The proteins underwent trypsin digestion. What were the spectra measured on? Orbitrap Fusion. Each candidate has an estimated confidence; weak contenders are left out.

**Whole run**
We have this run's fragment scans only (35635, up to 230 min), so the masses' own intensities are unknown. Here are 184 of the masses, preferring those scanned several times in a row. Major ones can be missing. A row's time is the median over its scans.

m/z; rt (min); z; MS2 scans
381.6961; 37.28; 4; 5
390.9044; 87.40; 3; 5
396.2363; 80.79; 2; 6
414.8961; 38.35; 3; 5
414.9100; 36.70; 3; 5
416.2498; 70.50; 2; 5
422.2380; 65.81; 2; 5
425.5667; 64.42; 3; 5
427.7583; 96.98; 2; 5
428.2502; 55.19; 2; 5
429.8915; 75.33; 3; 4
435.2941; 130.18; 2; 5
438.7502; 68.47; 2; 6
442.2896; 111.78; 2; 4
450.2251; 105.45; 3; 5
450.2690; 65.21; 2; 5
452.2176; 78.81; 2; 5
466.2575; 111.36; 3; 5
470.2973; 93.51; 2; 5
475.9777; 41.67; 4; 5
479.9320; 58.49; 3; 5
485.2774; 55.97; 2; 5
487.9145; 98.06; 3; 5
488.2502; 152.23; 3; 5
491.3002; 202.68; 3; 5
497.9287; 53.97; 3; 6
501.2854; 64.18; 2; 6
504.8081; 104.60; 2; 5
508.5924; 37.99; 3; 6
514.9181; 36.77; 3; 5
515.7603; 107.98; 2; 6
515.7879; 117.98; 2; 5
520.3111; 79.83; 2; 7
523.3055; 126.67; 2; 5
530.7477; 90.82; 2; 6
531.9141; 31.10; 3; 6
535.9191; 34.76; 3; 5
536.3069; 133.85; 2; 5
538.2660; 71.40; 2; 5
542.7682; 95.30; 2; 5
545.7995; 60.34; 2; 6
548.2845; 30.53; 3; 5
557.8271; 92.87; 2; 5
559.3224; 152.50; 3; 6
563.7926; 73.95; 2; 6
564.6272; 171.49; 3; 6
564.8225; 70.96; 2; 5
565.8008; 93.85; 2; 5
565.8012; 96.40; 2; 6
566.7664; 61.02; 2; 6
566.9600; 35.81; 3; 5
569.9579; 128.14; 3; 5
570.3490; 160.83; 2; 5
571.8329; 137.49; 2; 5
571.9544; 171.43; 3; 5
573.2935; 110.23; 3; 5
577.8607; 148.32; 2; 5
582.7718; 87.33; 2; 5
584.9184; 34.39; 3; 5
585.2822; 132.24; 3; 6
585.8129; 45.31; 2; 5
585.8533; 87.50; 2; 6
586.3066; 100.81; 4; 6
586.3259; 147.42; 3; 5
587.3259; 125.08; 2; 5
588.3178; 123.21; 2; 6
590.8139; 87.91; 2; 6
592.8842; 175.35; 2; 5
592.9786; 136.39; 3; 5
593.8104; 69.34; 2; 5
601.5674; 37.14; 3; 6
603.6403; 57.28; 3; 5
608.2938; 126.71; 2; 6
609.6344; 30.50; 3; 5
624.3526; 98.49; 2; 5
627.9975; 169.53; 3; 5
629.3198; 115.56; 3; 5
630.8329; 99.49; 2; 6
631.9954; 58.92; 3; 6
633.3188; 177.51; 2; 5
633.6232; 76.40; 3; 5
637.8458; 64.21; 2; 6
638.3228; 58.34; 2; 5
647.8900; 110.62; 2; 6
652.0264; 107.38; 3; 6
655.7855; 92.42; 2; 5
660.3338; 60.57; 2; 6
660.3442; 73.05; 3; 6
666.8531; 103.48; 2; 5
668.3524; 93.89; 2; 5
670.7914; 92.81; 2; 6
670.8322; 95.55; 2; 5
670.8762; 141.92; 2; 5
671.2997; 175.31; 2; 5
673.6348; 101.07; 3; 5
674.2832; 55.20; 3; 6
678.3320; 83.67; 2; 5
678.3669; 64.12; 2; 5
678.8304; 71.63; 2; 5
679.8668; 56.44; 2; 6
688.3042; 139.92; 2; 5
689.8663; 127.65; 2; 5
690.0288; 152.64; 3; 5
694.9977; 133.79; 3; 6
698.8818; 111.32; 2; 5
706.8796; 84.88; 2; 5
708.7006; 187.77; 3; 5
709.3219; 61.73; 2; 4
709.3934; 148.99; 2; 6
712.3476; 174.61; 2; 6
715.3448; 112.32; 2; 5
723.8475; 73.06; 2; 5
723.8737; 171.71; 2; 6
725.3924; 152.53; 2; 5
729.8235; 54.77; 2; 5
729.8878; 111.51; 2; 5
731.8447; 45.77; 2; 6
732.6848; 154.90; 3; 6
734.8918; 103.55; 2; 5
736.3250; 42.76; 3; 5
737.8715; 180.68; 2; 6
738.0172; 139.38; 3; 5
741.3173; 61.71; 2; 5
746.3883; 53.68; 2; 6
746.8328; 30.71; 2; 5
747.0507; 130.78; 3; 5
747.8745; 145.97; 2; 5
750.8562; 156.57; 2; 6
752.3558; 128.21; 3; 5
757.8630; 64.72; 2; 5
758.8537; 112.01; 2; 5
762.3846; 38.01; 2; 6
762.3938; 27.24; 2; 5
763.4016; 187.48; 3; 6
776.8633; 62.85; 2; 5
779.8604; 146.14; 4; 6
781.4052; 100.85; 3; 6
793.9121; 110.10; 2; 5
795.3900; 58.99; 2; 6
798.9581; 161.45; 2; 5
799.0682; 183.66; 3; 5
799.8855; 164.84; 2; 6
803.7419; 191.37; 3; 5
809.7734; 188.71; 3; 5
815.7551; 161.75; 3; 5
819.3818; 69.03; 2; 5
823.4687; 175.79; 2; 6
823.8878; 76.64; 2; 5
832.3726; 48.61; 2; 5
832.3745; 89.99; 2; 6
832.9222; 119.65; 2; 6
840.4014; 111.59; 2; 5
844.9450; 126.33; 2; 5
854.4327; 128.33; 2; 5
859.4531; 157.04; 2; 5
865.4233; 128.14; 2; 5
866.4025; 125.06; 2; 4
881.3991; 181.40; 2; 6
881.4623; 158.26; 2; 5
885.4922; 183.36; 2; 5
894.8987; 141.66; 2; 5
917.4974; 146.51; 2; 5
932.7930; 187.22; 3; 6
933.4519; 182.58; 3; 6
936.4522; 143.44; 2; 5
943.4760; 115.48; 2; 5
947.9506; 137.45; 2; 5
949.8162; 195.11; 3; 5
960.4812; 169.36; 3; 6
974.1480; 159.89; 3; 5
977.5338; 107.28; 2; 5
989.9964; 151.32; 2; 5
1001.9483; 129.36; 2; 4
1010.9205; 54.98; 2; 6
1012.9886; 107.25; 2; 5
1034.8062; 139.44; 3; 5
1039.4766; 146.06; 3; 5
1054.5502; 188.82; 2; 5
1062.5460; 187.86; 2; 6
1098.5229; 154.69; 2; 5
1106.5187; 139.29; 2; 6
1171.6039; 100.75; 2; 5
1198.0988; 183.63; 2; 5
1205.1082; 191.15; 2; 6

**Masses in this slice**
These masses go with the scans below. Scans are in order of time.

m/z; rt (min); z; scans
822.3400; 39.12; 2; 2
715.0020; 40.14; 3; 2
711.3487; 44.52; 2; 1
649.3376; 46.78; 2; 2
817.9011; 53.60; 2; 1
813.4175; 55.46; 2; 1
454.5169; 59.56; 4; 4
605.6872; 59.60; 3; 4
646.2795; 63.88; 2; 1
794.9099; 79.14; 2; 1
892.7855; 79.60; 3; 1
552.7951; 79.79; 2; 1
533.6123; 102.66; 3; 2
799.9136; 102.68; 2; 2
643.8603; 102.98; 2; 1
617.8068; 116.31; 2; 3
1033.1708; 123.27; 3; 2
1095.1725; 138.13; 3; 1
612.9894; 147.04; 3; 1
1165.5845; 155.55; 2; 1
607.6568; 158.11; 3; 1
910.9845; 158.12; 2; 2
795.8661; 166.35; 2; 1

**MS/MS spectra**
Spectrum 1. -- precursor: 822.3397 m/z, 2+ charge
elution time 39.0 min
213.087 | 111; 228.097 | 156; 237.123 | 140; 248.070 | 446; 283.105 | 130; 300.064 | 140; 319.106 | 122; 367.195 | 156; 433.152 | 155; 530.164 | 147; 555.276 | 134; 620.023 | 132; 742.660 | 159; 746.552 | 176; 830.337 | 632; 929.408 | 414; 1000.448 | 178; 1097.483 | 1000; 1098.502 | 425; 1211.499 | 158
Leading candidate: SC[Carbamidomethyl]ANNPAVC[Carbamidomethyl]DSTGYK
Probability: 0.99
Ions assigned: 367.20 y3+ +GYK, 555.28 y5+ +ST, 830.34 y7+ +C[Carbamidomethyl]D, 929.41 y8+ +V, 1000.45 y9+ +A, 1097.48 y10+ +P, 248.07 b2+ +SC[Carbamidomethyl], 319.11 b3+ +A, 433.15 b4+ +N, 530.16 b5-NH3+

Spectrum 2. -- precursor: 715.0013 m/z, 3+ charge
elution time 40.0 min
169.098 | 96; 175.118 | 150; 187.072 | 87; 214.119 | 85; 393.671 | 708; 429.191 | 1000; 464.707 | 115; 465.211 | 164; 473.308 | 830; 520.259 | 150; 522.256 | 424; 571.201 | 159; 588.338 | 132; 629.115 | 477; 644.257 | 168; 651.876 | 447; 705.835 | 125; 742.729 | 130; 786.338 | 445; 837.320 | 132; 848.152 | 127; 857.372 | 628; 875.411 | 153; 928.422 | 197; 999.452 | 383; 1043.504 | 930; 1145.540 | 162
Leading candidate: DRDAADAAAAATPAGDDDPTKK
Probability: 0.90
Ions assigned: 473.31 y4+, 588.34 y5+ +D, 875.41 y8+ +GDD, 1043.50 y10+ +PA, 522.26 y10++, 644.26 b6+, 786.34 b8+ +AA, 393.67 b8++, 857.37 b9+ +A, 429.19 b9++, 928.42 b10+ +A, 464.71 b10++, 999.45 b11+ +A, 465.21 y9-NH3++, 705.84 y15-H2O++, 169.10 int. PA, 187.07 int. DA, 214.12 int. AAA, 571.20 int. PAGDDD

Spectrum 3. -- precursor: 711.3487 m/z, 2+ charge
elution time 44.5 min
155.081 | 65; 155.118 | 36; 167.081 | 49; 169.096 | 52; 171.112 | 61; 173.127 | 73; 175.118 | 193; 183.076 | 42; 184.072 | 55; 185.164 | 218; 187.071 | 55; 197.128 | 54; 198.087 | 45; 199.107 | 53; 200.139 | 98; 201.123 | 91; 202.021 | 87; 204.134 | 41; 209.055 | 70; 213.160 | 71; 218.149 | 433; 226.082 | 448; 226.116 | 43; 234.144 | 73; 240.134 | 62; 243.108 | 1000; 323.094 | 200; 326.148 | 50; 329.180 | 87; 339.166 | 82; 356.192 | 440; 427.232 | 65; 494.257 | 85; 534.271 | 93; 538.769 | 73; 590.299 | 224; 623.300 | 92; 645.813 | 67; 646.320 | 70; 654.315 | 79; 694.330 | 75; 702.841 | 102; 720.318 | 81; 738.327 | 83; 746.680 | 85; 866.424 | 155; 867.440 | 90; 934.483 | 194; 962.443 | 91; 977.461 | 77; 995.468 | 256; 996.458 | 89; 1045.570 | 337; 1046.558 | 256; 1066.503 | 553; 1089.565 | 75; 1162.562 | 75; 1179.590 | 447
Leading candidate: NQLAEKDEFEAK
Probability: 0.99
Ions assigned: 218.15 y2+ +AK, 494.26 y4+ +FE, 623.30 y5+ +E, 738.33 y6+ +D, 866.42 y7+ +K, 995.47 y8+ +E, 1066.50 y9+ +A, 1179.59 y10+ +L, 590.30 y10++, 654.32 y11++ +Q, 243.11 b2+ +NQ, 356.19 b3+ +L, 427.23 b4+ +A, 200.14 y2-H2O+, 201.12 y2-NH3+, 329.18 y3-H2O+, 720.32 y6-H2O+, 977.46 y8-H2O+, 1162.56 y10-NH3+, 645.81 y11-NH3++, 226.08 b2-NH3+, 339.17 b3-NH3+, 702.84 parent-NH3++, 646.32 y11-NH3++ 13C

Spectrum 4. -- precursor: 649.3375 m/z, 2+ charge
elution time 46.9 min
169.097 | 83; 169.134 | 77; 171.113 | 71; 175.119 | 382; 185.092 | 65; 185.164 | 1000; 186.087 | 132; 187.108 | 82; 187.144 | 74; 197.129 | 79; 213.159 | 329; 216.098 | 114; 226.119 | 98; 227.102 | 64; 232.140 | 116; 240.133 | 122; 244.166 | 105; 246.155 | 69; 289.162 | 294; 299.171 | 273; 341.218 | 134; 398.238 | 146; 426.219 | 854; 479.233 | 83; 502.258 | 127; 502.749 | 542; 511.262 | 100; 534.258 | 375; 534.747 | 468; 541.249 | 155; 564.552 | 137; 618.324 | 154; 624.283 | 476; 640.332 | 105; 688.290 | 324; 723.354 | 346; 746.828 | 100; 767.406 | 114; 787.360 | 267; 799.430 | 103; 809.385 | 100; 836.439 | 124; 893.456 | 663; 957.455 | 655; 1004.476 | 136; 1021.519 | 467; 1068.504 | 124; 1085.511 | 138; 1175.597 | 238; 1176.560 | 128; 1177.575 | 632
Leading candidate: LVQGLVM[Oxidation]DHGGR
Probability: 0.99
Ions assigned: 175.12 y1+ +R, 232.14 y2+ +G, 289.16 y3+ +G, 426.22 y4+ +H, 541.25 y5+ +D, 688.29 y6+ +M[Oxidation], 787.36 y7+ +V, 957.46 y9+ +GL, 479.23 y9++, 1085.51 y10+ +Q, 213.16 b2+ +LV, 341.22 b3+ +Q, 398.24 b4+ +G, 624.28 y6-CH4SO+, 723.35 y7-CH4SO+, 836.44 y8-CH4SO+, 893.46 y9-CH4SO+, 1021.52 y10-CH4SO+, 1068.50 y10-NH3+, 534.26 y10-H2O++, 534.75 y10-NH3++, 185.16 a2+, 640.33 parent-H2O++, 171.11 int. GL, 186.09 int. QG, 299.17 int. QGL

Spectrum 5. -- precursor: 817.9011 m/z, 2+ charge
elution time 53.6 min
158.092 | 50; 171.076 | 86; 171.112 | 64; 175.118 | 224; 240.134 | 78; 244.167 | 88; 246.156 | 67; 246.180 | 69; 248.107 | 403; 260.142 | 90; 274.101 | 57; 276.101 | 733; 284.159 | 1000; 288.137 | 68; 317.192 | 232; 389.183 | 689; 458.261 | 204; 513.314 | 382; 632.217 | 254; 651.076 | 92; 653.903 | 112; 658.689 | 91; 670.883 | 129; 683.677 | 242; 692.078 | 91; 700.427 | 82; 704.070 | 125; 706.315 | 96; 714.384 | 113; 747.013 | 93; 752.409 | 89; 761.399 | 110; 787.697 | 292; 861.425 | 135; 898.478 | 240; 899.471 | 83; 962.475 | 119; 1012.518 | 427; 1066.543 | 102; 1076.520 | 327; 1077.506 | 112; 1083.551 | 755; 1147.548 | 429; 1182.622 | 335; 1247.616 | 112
Leading candidate: TC[Propionamide]LVANTSNM[Oxidation]PVAAR
Probability: 0.75
Not ruled out: other 0.25
Ions assigned: 175.12 y1+ +R, 246.16 y2+ +A, 317.19 y3+ +A, 513.31 y5+ +PV, 962.48 y9+, 1076.52 y10+ +N, 1147.55 y11+ +A, 276.10 b2+ +TC[Propionamide], 389.18 b3+ +L, 861.43 b8+, 158.09 y1-NH3+, 898.48 y9-CH4SO+, 1012.52 y10-CH4SO+, 1083.55 y11-CH4SO+, 1182.62 y12-CH4SO+, 248.11 a2+

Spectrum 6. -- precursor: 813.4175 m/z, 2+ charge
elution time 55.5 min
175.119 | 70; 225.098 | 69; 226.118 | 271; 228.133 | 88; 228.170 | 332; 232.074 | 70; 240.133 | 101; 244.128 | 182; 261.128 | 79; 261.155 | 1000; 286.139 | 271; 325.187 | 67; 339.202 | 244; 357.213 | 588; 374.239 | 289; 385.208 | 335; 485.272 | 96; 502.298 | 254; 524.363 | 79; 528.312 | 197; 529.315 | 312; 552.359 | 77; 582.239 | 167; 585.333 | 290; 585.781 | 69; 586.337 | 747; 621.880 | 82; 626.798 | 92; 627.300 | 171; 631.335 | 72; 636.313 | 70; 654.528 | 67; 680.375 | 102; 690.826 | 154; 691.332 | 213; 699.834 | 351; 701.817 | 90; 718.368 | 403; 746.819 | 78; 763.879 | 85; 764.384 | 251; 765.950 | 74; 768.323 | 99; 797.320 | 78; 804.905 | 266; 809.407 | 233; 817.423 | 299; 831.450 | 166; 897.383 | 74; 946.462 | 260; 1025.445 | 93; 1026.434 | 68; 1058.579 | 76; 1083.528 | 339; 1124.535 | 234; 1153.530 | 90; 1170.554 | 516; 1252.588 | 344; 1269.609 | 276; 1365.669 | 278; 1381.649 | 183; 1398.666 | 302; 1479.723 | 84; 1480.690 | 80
Leading candidate: VKEVSHEWEQLNK
Probability: 0.99
Ions assigned: 261.16 y2+ +NK, 374.24 y3+ +L, 502.30 y4+ +Q, 631.34 y5+ +E, 817.42 y6+ +W, 946.46 y7+ +E, 1083.53 y8+ +H, 1170.55 y9+ +S, 585.78 y9++, 1269.61 y10+ +V, 1398.67 y11+ +E, 699.83 y11++, 763.88 y12++ +K, 228.17 b2+ +VK, 357.21 b3+ +E, 680.38 b6+ +VSH, 809.41 b7+ +E, 1124.54 b9+ +WE, 1252.59 b10+ +Q, 626.80 b10++, 1365.67 b11+ +L, 1479.72 b12+ +N, 244.13 y2-NH3+, 485.27 y4-NH3+, 1153.53 y9-NH3+, 1381.65 y11-NH3+, 690.83 y11-H2O++, 691.33 y11-NH3++, 339.20 b3-H2O+, 804.91 parent-NH3++, 225.10 int. SH, 228.13 int. LN

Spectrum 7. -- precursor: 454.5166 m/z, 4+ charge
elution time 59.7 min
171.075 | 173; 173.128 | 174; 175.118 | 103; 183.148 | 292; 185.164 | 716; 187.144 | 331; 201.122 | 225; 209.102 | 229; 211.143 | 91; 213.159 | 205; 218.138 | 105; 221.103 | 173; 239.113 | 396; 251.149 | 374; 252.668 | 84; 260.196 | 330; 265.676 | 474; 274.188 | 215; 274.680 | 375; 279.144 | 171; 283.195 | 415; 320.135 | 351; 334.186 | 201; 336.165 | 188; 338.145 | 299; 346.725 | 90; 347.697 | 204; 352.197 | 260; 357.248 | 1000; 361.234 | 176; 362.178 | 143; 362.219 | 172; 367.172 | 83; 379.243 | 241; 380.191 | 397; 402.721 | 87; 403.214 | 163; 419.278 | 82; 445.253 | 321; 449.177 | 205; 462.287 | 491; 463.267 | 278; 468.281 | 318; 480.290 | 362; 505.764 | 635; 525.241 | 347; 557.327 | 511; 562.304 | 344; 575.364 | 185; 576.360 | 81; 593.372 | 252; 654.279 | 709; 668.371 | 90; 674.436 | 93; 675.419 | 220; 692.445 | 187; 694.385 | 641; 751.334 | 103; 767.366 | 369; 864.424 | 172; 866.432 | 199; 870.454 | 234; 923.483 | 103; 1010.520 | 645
Leading candidate: none found

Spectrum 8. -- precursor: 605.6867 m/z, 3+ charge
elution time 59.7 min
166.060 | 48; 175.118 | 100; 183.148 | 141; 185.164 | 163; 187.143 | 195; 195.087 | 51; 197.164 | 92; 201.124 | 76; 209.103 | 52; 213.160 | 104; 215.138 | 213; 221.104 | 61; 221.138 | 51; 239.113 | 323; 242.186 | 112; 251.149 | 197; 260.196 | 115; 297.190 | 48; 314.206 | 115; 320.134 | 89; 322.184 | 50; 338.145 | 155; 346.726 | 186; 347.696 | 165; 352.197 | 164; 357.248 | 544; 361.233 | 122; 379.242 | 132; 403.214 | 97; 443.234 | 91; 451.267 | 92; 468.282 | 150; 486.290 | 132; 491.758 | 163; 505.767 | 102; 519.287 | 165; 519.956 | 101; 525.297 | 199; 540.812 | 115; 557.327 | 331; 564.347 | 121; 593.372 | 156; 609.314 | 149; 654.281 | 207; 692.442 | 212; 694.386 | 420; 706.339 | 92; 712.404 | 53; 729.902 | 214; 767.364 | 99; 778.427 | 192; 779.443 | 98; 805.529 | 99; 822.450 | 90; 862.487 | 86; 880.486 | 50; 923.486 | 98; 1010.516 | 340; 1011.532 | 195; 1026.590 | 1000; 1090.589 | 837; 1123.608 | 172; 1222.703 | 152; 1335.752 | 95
Leading candidate: no reliable match

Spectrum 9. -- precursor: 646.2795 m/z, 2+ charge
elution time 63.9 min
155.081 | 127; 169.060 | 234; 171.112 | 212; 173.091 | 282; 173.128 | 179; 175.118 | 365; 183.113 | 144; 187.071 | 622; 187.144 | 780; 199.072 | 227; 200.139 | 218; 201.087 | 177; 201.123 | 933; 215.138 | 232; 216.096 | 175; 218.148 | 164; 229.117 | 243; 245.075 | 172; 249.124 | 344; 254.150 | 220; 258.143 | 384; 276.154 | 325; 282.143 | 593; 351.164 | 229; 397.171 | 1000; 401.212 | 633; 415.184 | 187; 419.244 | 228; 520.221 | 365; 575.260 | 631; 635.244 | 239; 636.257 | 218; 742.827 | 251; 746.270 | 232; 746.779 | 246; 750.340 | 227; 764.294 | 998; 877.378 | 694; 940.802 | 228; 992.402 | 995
Leading candidate: not identified

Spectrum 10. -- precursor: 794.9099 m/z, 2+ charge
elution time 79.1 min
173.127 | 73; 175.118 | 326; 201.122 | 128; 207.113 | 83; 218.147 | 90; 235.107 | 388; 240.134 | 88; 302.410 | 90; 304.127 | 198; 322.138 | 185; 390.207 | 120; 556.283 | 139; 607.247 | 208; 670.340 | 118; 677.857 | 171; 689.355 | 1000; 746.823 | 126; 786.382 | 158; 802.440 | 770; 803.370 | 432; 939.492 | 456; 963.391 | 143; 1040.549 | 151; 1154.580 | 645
Leading candidate: YASINTHLGIEQSR
Probability: 0.80
Not ruled out: YASINTHIGIEQSR 0.20
The sequence fits with Ile and with Leu.
Ions assigned, assuming the first: 175.12 y1+ +R, 390.21 y3+ +QS, 689.36 y6+ +GIE, 802.44 y7+ +L, 939.49 y8+ +H, 1040.55 y9+ +T, 1154.58 y10+ +N, 677.86 y12++ +SI, 235.11 b2+ +YA, 322.14 b3+ +S, 304.13 b3-H2O+, 207.11 a2+, 786.38 parent-NH3++, 173.13 int. SI-CO, 201.12 int. SI

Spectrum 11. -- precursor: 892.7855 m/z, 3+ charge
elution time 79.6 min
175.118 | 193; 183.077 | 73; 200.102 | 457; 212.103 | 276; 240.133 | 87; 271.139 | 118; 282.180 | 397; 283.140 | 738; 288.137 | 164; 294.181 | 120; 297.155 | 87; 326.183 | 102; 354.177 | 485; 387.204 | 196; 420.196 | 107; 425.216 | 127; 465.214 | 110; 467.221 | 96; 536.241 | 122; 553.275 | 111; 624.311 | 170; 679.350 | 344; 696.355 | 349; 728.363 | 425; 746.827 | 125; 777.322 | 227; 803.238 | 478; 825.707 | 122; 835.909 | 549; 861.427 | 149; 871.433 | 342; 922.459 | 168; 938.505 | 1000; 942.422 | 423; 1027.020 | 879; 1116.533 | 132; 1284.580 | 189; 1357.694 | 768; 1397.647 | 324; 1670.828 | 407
Leading candidate: AQAPNAAPLTAPTDPQGHPLPSSNPAR
Probability: 0.90
Ions assigned: 175.12 y1+ +R, 728.36 y7+, 938.51 y9+ +PL, 1357.69 y13+, 679.35 y13++, 1670.83 y16+ +PTD, 835.91 y16++, 871.43 y17++ +A, 1027.02 y20++ +PLT, 200.10 b2+ +AQ, 271.14 b3+ +A, 553.28 b6+ +PNA, 624.31 b7+ +A, 326.18 y3-NH3+, 183.08 b2-NH3+, 465.21 b5-NH3+, 536.24 b6-NH3+, 212.10 int. PN, 240.13 int. AAP, 282.18 int. APL, 283.14 int. APN, 297.16 int. QAP, 354.18 int. APNA, 420.20 int. PQGH

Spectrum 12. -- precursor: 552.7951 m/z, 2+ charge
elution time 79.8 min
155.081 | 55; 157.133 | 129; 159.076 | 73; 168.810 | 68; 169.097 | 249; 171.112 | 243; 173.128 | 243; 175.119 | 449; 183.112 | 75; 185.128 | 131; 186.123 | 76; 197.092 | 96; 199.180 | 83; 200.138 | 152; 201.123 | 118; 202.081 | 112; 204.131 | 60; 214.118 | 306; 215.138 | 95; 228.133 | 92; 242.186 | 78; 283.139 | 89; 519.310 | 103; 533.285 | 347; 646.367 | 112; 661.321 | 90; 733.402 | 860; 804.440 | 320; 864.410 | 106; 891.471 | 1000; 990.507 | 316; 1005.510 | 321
Leading candidate: VNSASINMLR
Probability: 0.99
Ions assigned: 175.12 y1+ +R, 533.29 y4+ +NML, 646.37 y5+ +I, 733.40 y6+ +S, 804.44 y7+ +A, 891.47 y8+ +S, 1005.51 y9+ +N, 214.12 b2+ +VN, 197.09 b2-NH3+, 283.14 b3-H2O+, 186.12 a2+, 159.08 int. SA, 173.13 int. SI-CO, 183.11 int. SI-H2O, 200.14 int. IN-CO, 201.12 int. SI, 202.08 int. NS, 228.13 int. IN

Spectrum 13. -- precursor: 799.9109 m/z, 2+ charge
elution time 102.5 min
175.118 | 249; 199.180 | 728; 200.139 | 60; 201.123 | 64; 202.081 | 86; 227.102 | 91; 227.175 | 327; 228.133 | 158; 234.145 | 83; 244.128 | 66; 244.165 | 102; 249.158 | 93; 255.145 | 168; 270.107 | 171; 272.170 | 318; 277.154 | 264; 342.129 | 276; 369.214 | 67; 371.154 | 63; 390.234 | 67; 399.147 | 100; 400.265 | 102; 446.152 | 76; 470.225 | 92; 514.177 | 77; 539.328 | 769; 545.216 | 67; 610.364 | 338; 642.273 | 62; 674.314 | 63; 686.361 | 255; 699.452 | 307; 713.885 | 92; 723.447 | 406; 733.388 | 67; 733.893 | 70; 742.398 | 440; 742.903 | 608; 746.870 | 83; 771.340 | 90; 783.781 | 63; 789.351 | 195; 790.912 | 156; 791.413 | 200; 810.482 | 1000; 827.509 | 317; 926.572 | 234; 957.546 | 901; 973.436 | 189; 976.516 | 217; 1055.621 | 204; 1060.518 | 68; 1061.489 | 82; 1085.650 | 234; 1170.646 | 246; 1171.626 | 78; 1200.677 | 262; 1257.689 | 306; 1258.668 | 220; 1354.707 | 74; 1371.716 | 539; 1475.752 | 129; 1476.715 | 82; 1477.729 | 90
Leading candidate: DGPEDKFSLAPVAPR
Probability: 0.99
Ions assigned: 175.12 y1+ +R, 272.17 y2+ +P, 539.33 y5+ +PVA, 610.36 y6+ +A, 723.45 y7+ +L, 810.48 y8+ +S, 957.55 y9+ +F, 1085.65 y10+ +K, 1200.68 y11+ +D, 713.89 y13++ +PE, 742.40 y14++ +G, 270.11 b3+ +DGP, 399.15 b4+ +E, 514.18 b5+ +D, 642.27 b6+ +K, 255.15 y2-NH3+, 733.39 y14-H2O++, 733.89 y14-NH3++, 371.15 a4+, 790.91 parent-H2O++, 201.12 int. SL, 227.10 int. PE, 244.13 int. DK, 342.13 int. PED, 369.21 int. SLAP, 470.23 int. PEDK, 742.90 y14++ 13C, 791.41 parent-H2O++ 13C

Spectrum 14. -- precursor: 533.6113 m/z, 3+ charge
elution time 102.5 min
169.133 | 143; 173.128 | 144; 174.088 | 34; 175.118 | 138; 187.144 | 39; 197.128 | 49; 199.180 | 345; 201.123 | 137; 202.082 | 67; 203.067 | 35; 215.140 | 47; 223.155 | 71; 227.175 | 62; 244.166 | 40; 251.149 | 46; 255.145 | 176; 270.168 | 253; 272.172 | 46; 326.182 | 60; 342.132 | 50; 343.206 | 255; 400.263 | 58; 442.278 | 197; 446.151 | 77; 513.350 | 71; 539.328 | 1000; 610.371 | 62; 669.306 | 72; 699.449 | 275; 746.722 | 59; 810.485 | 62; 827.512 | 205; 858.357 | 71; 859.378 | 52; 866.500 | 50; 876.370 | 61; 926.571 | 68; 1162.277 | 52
Same neutral mass as scan 13, in a different charge state and at about the same time. Shared peaks include that scan's y1+, y2+, y5+, y6+ and y8+.
Leading candidate: DGPEDKFSLAPVAPR
Probability: 0.99
Ions assigned: 175.12 y1+ +R, 272.17 y2+ +P, 343.21 y3+ +A, 442.28 y4+ +V, 539.33 y5+ +P, 270.17 y5++, 610.37 y6+ +A, 810.49 y8+ +SL, 876.37 b8+, 255.15 y2-NH3+, 326.18 y3-NH3+, 858.36 b8-H2O+, 169.13 int. PV-CO, 173.13 int. SL-CO, 197.13 int. PV, 201.12 int. SL, 342.13 int. PED

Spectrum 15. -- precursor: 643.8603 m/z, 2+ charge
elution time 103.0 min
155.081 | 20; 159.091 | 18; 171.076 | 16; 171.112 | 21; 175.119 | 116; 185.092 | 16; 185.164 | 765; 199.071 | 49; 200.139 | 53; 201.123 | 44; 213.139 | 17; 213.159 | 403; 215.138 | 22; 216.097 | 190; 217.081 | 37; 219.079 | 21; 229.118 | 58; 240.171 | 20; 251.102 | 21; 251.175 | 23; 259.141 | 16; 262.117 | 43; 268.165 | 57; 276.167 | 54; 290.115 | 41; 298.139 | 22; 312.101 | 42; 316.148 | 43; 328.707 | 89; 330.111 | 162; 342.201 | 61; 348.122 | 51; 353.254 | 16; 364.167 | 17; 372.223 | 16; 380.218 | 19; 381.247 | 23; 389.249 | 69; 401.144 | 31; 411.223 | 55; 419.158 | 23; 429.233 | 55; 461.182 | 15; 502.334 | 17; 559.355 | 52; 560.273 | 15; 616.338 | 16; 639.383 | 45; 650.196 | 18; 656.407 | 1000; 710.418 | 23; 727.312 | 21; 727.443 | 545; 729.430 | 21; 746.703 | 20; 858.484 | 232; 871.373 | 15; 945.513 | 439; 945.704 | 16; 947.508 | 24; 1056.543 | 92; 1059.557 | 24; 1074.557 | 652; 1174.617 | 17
Leading candidate: LVESMAPGIITR
Probability: 0.99
Ions assigned: 175.12 y1+ +R, 276.17 y2+ +T, 389.25 y3+ +I, 502.33 y4+ +I, 559.36 y5+ +G, 656.41 y6+ +P, 328.71 y6++, 727.44 y7+ +A, 858.48 y8+ +M, 945.51 y9+ +S, 1074.56 y10+ +E, 213.16 b2+ +LV, 342.20 b3+ +E, 429.23 b4+ +S, 560.27 b5+ +M, 259.14 y2-NH3+, 372.22 y3-NH3+, 639.38 y6-NH3+, 710.42 y7-NH3+, 1056.54 y10-H2O+, 411.22 b4-H2O+, 185.16 a2+, 155.08 int. PG, 171.11 int. GI, 199.07 int. ES-H2O, 201.12 int. VE-CO, 215.14 int. IT, 217.08 int. ES, 219.08 int. SM, 229.12 int. VE, 268.17 int. PGI, 290.12 int. SMA, 298.14 int. VES-H2O, 316.15 int. VES, 330.11 int. ESM-H2O, 348.12 int. ESM, 381.25 int. PGII, 419.16 int. ESMA

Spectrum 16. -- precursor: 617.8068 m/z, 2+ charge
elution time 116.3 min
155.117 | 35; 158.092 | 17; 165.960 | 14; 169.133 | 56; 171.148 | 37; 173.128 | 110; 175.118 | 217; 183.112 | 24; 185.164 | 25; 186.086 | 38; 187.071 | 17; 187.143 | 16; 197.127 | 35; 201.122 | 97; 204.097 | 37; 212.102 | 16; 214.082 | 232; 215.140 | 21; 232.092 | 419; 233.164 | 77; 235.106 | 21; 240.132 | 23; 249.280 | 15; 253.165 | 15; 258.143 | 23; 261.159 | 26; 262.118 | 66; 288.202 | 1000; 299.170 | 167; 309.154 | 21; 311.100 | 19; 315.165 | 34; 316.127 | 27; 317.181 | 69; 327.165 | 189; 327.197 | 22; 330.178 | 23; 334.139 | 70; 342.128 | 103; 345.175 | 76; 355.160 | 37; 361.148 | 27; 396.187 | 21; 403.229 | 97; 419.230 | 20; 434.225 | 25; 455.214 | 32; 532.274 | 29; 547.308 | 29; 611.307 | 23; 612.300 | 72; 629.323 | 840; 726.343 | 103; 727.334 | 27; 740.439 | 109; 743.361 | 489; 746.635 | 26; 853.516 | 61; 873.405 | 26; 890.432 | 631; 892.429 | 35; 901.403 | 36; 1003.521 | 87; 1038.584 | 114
Leading candidate: VTGSQVMEDLR
Probability: 0.90
Ions assigned: 175.12 y1+ +R, 288.20 y2+ +L, 403.23 y3+ +D, 532.27 y4+ +E, 890.43 y7+ +QVM, 201.12 b2+ +VT, 258.14 b3+ +G, 345.18 b4+ +S, 158.09 y1-NH3+, 873.41 y7-NH3+, 183.11 b2-H2O+, 240.13 b3-H2O+, 327.17 b4-H2O+, 173.13 a2+, 317.18 a4+, 315.17 int. SQV

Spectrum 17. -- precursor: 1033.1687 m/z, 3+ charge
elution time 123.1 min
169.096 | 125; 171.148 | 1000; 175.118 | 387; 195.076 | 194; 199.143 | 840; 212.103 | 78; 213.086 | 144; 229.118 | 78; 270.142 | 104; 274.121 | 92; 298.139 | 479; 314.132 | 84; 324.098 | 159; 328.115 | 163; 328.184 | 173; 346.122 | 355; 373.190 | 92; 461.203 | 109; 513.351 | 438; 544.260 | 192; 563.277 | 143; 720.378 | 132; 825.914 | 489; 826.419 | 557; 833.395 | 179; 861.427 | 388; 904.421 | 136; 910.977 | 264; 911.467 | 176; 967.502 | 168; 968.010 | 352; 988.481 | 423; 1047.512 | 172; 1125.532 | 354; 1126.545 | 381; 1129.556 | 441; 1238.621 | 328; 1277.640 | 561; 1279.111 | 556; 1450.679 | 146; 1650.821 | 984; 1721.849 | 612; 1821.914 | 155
Leading candidate: VVETDPAEYC[Carbamidomethyl]IVAPDTVIHC[Carbamidomethyl]EGEPIKR
Probability: 0.99
Ions assigned: 175.12 y1+ +R, 513.35 y4+ +PIK, 988.48 y8+, 1125.53 y9+ +H, 563.28 y9++, 1238.62 y10+ +I, 1650.82 y14+, 825.91 y14++, 1721.85 y15+ +A, 861.43 y15++, 910.98 y16++ +V, 967.50 y17++ +I, 1047.51 y18++ +C[Carbamidomethyl], 1277.64 y22++, 199.14 b2+ +VV, 328.18 b3+ +E, 544.26 b5+ +TD, 171.15 a2+, 169.10 int. PA, 213.09 int. DP, 229.12 int. VE, 274.12 int. C[Carbamidomethyl]I, 298.14 int. PAE, 314.13 int. TDP, 324.10 int. YC[Carbamidomethyl], 328.12 int. ETD-H2O, 346.12 int. ETD, 373.19 int. C[Carbamidomethyl]IV, 461.20 int. PAEY, 826.42 y14++ 13C, 968.01 y17++ 13C

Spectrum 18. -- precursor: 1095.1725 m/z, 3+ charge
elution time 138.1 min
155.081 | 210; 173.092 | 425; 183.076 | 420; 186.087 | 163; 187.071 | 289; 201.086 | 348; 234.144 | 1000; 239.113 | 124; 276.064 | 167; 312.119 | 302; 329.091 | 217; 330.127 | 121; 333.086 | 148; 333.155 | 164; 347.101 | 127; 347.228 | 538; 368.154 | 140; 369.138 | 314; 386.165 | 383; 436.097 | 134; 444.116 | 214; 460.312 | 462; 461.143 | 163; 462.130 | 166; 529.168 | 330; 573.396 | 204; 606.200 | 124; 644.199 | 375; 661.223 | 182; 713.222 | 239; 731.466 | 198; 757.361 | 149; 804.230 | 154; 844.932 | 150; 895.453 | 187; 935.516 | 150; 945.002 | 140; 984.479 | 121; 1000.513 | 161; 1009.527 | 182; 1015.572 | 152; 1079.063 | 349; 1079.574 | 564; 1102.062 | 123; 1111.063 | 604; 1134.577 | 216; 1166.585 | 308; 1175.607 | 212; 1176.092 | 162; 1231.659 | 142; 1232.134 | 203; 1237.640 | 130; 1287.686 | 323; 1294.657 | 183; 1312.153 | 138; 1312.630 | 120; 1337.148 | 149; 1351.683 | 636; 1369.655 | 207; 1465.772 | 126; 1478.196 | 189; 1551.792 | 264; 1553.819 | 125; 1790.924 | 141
Leading candidate: EAEGC[Carbamidomethyl]DC[Carbamidomethyl]LQGFQVTHSLGGGTGSGM[Oxidation]GTLLISK
Probability: 0.75
Not ruled out: other 0.25
Ions assigned: 234.14 y2+ +SK, 347.23 y3+ +I, 460.31 y4+ +L, 573.40 y5+ +L, 731.47 y7+ +GT, 935.52 y9+ +GM[Oxidation], 1079.57 y11+ +GS, 1237.64 y13+ +GT, 1294.66 y14+ +G, 1351.68 y15+ +G, 1551.79 y17+ +SL, 844.93 y18++ +H, 895.45 y19++ +T, 945.00 y20++ +V, 1111.06 y23++ +GFQ, 201.09 b2+ +EA, 330.13 b3+ +E, 1015.57 y11-CH4SO+, 1287.69 y15-CH4SO+, 1000.51 y21-NH3++, 1079.06 y23-CH4SO++, 1102.06 y23-H2O++, 1166.59 y24-NH3++, 183.08 b2-H2O+, 312.12 b3-H2O+, 369.14 b4-H2O+, 529.17 b5-H2O+, 644.20 b6-H2O+, 804.23 b7-H2O+, 173.09 a2+, 186.09 int. QG, 187.07 int. EG, 239.11 int. TH, 276.06 int. C[Carbamidomethyl]D, 329.09 int. EGC[Carbamidomethyl]-H2O, 333.09 int. GC[Carbamidomethyl]D, 333.16 int. QGF, 347.10 int. EGC[Carbamidomethyl], 436.10 int. C[Carbamidomethyl]DC[Carbamidomethyl], 462.13 int. EGC[Carbamidomethyl]D

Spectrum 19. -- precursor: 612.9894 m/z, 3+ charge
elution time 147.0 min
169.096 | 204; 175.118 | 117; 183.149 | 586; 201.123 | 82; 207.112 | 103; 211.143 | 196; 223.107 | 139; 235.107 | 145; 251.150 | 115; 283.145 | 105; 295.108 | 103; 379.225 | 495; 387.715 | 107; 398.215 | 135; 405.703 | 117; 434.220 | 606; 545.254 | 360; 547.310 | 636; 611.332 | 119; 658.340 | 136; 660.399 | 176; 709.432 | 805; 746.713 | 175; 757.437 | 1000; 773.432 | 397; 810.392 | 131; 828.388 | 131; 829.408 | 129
Leading candidate: IHFM[Oxidation]LTSYAPIISAEK
Probability: 0.99
Ions assigned: 434.22 y4+, 547.31 y5+ +I, 660.40 y6+ +I, 757.44 y7+ +P, 379.23 y7++, 251.15 b2+ +IH, 398.22 b3+ +F, 545.25 b4+ +M[Oxidation], 658.34 b5+ +L, 169.10 int. AP, 183.15 int. PI-CO, 201.12 int. IS, 207.11 int. YA-CO, 211.14 int. PI, 235.11 int. YA, 295.11 int. FM[Oxidation]

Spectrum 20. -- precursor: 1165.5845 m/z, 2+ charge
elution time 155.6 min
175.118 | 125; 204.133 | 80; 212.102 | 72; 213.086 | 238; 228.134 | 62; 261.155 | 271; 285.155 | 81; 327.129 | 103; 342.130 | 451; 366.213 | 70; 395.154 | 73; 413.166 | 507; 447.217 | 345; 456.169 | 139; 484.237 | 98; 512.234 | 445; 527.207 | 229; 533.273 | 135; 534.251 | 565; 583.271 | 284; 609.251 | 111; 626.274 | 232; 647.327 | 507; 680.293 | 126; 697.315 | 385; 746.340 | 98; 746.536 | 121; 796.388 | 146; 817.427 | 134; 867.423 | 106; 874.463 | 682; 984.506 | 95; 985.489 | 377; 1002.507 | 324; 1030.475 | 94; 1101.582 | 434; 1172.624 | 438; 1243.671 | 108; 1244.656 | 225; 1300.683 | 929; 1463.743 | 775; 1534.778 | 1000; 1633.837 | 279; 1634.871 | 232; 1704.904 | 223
Leading candidate: GINPDEAVAYGAAVQGGILSGEGGK
Probability: 0.99
Ions assigned: 204.13 y2+ +GK, 261.16 y3+ +G, 447.22 y5+ +GE, 534.25 y6+ +S, 647.33 y7+ +L, 817.43 y9+ +GI, 874.46 y10+ +G, 1002.51 y11+ +Q, 1101.58 y12+ +V, 1172.62 y13+ +A, 1243.67 y14+ +A, 1300.68 y15+ +G, 1463.74 y16+ +Y, 1534.78 y17+ +A, 1633.84 y18+ +V, 1704.90 y19+ +A, 285.16 b3+ +GIN, 626.27 b6+ +PDE, 697.32 b7+ +A, 796.39 b8+ +V, 867.42 b9+ +A, 1030.48 b10+ +Y, 984.51 y11-H2O+, 985.49 y11-NH3+, 609.25 b6-NH3+, 680.29 b7-NH3+, 212.10 int. NP, 213.09 int. PD, 228.13 int. IN, 327.13 int. NPD, 342.13 int. PDE, 413.17 int. PDEA, 456.17 int. NPDE, 512.23 int. PDEAV, 583.27 int. PDEAVA

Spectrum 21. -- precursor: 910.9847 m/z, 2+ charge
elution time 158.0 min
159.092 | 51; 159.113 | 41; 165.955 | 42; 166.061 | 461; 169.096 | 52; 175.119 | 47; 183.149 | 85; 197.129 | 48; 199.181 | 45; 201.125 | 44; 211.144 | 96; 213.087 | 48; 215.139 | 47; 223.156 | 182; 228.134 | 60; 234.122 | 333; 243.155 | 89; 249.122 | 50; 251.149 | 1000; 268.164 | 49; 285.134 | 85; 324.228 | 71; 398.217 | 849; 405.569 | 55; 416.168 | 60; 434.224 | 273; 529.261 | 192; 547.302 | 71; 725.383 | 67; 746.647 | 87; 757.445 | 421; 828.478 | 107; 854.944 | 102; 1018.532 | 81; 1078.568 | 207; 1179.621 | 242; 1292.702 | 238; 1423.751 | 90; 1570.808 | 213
Compared with scan 19, the neutral mass is about 15.99 Da lighter. Shared peaks include that scan's b2+, b3+, y4+, y5+ and y7+. Moved by the same mass: scan 19's b4+ to 529.26.
Leading candidate: IHFMLTSYAPIISAEK
Probability: 0.99
Ions assigned: 434.22 y4+, 547.30 y5+ +I, 757.45 y7+ +PI, 828.48 y8+ +A, 1078.57 y10+ +SY, 1179.62 y11+ +T, 1292.70 y12+ +L, 1423.75 y13+ +M, 1570.81 y14+ +F, 251.15 b2+ +IH, 398.22 b3+ +F, 529.26 b4+ +M, 725.38 b6-H2O+, 223.16 a2+, 169.10 int. AP, 183.15 int. PI-CO, 197.13 int. LT-H2O, 211.14 int. PI, 215.14 int. LT, 285.13 int. HF, 324.23 int. PII

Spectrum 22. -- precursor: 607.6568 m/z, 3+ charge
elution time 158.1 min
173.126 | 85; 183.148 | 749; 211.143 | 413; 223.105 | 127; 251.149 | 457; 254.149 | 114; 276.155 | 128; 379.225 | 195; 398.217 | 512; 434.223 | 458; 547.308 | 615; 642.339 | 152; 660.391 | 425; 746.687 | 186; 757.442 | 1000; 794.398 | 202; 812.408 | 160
The same neutral mass as scan 21, in a different charge state and at about the same time. The peaks in common include scan 21's b2+, b3+, y4+, y5+ and y7+.
Leading candidate: IHFMLTSYAPIISAEK
Probability: 0.99
Ions assigned: 276.16 y2+ +EK, 434.22 y4+ +SA, 547.31 y5+ +I, 660.39 y6+ +I, 757.44 y7+ +P, 379.23 y7++, 251.15 b2+ +IH, 398.22 b3+ +F, 642.34 b5+ +ML, 812.41 b7-H2O+, 183.15 int. PI-CO, 211.14 int. PI

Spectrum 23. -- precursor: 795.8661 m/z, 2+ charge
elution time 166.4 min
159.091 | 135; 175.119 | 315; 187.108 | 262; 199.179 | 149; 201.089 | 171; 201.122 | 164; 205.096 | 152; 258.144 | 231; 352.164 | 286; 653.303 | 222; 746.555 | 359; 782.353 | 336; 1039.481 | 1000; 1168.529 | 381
Leading candidate: FGFAEGTVEMFAER
Probability: 0.99
Ions assigned: 175.12 y1+ +R, 653.30 y5+, 782.35 y6+ +E, 1039.48 y9+ +GTV, 1168.53 y10+ +E, 205.10 b2+ +FG, 352.16 b3+ +F, 201.12 int. TV, 258.14 int. GTV

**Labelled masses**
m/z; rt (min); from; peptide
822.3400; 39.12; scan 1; SC[Carbamidomethyl]ANNPAVC[Carbamidomethyl]DSTGYK
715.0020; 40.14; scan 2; DRDAADAAAAATPAGDDDPTKK
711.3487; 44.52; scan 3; NQLAEKDEFEAK
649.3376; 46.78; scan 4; LVQGLVM[Oxidation]DHGGR
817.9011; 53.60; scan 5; TC[Propionamide]LVANTSNM[Oxidation]PVAAR (uncertain)
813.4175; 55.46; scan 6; VKEVSHEWEQLNK
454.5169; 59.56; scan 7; unknown
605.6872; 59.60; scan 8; unknown
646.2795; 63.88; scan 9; unknown
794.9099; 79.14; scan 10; YASINTHLGIEQSR (I or L uncertain)
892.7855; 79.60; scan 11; AQAPNAAPLTAPTDPQGHPLPSSNPAR
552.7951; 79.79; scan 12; VNSASINMLR
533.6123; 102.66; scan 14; DGPEDKFSLAPVAPR
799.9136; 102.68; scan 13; DGPEDKFSLAPVAPR
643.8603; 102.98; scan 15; LVESMAPGIITR
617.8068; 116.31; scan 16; VTGSQVMEDLR
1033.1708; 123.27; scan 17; VVETDPAEYC[Carbamidomethyl]IVAPDTVIHC[Carbamidomethyl]EGEPIKR
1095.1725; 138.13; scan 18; EAEGC[Carbamidomethyl]DC[Carbamidomethyl]LQGFQVTHSLGGGTGSGM[Oxidation]GTLLISK (uncertain)
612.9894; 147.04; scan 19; IHFM[Oxidation]LTSYAPIISAEK
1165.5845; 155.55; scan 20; GINPDEAVAYGAAVQGGILSGEGGK
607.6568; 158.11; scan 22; IHFMLTSYAPIISAEK
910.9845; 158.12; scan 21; IHFMLTSYAPIISAEK
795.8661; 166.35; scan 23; FGFAEGTVEMFAER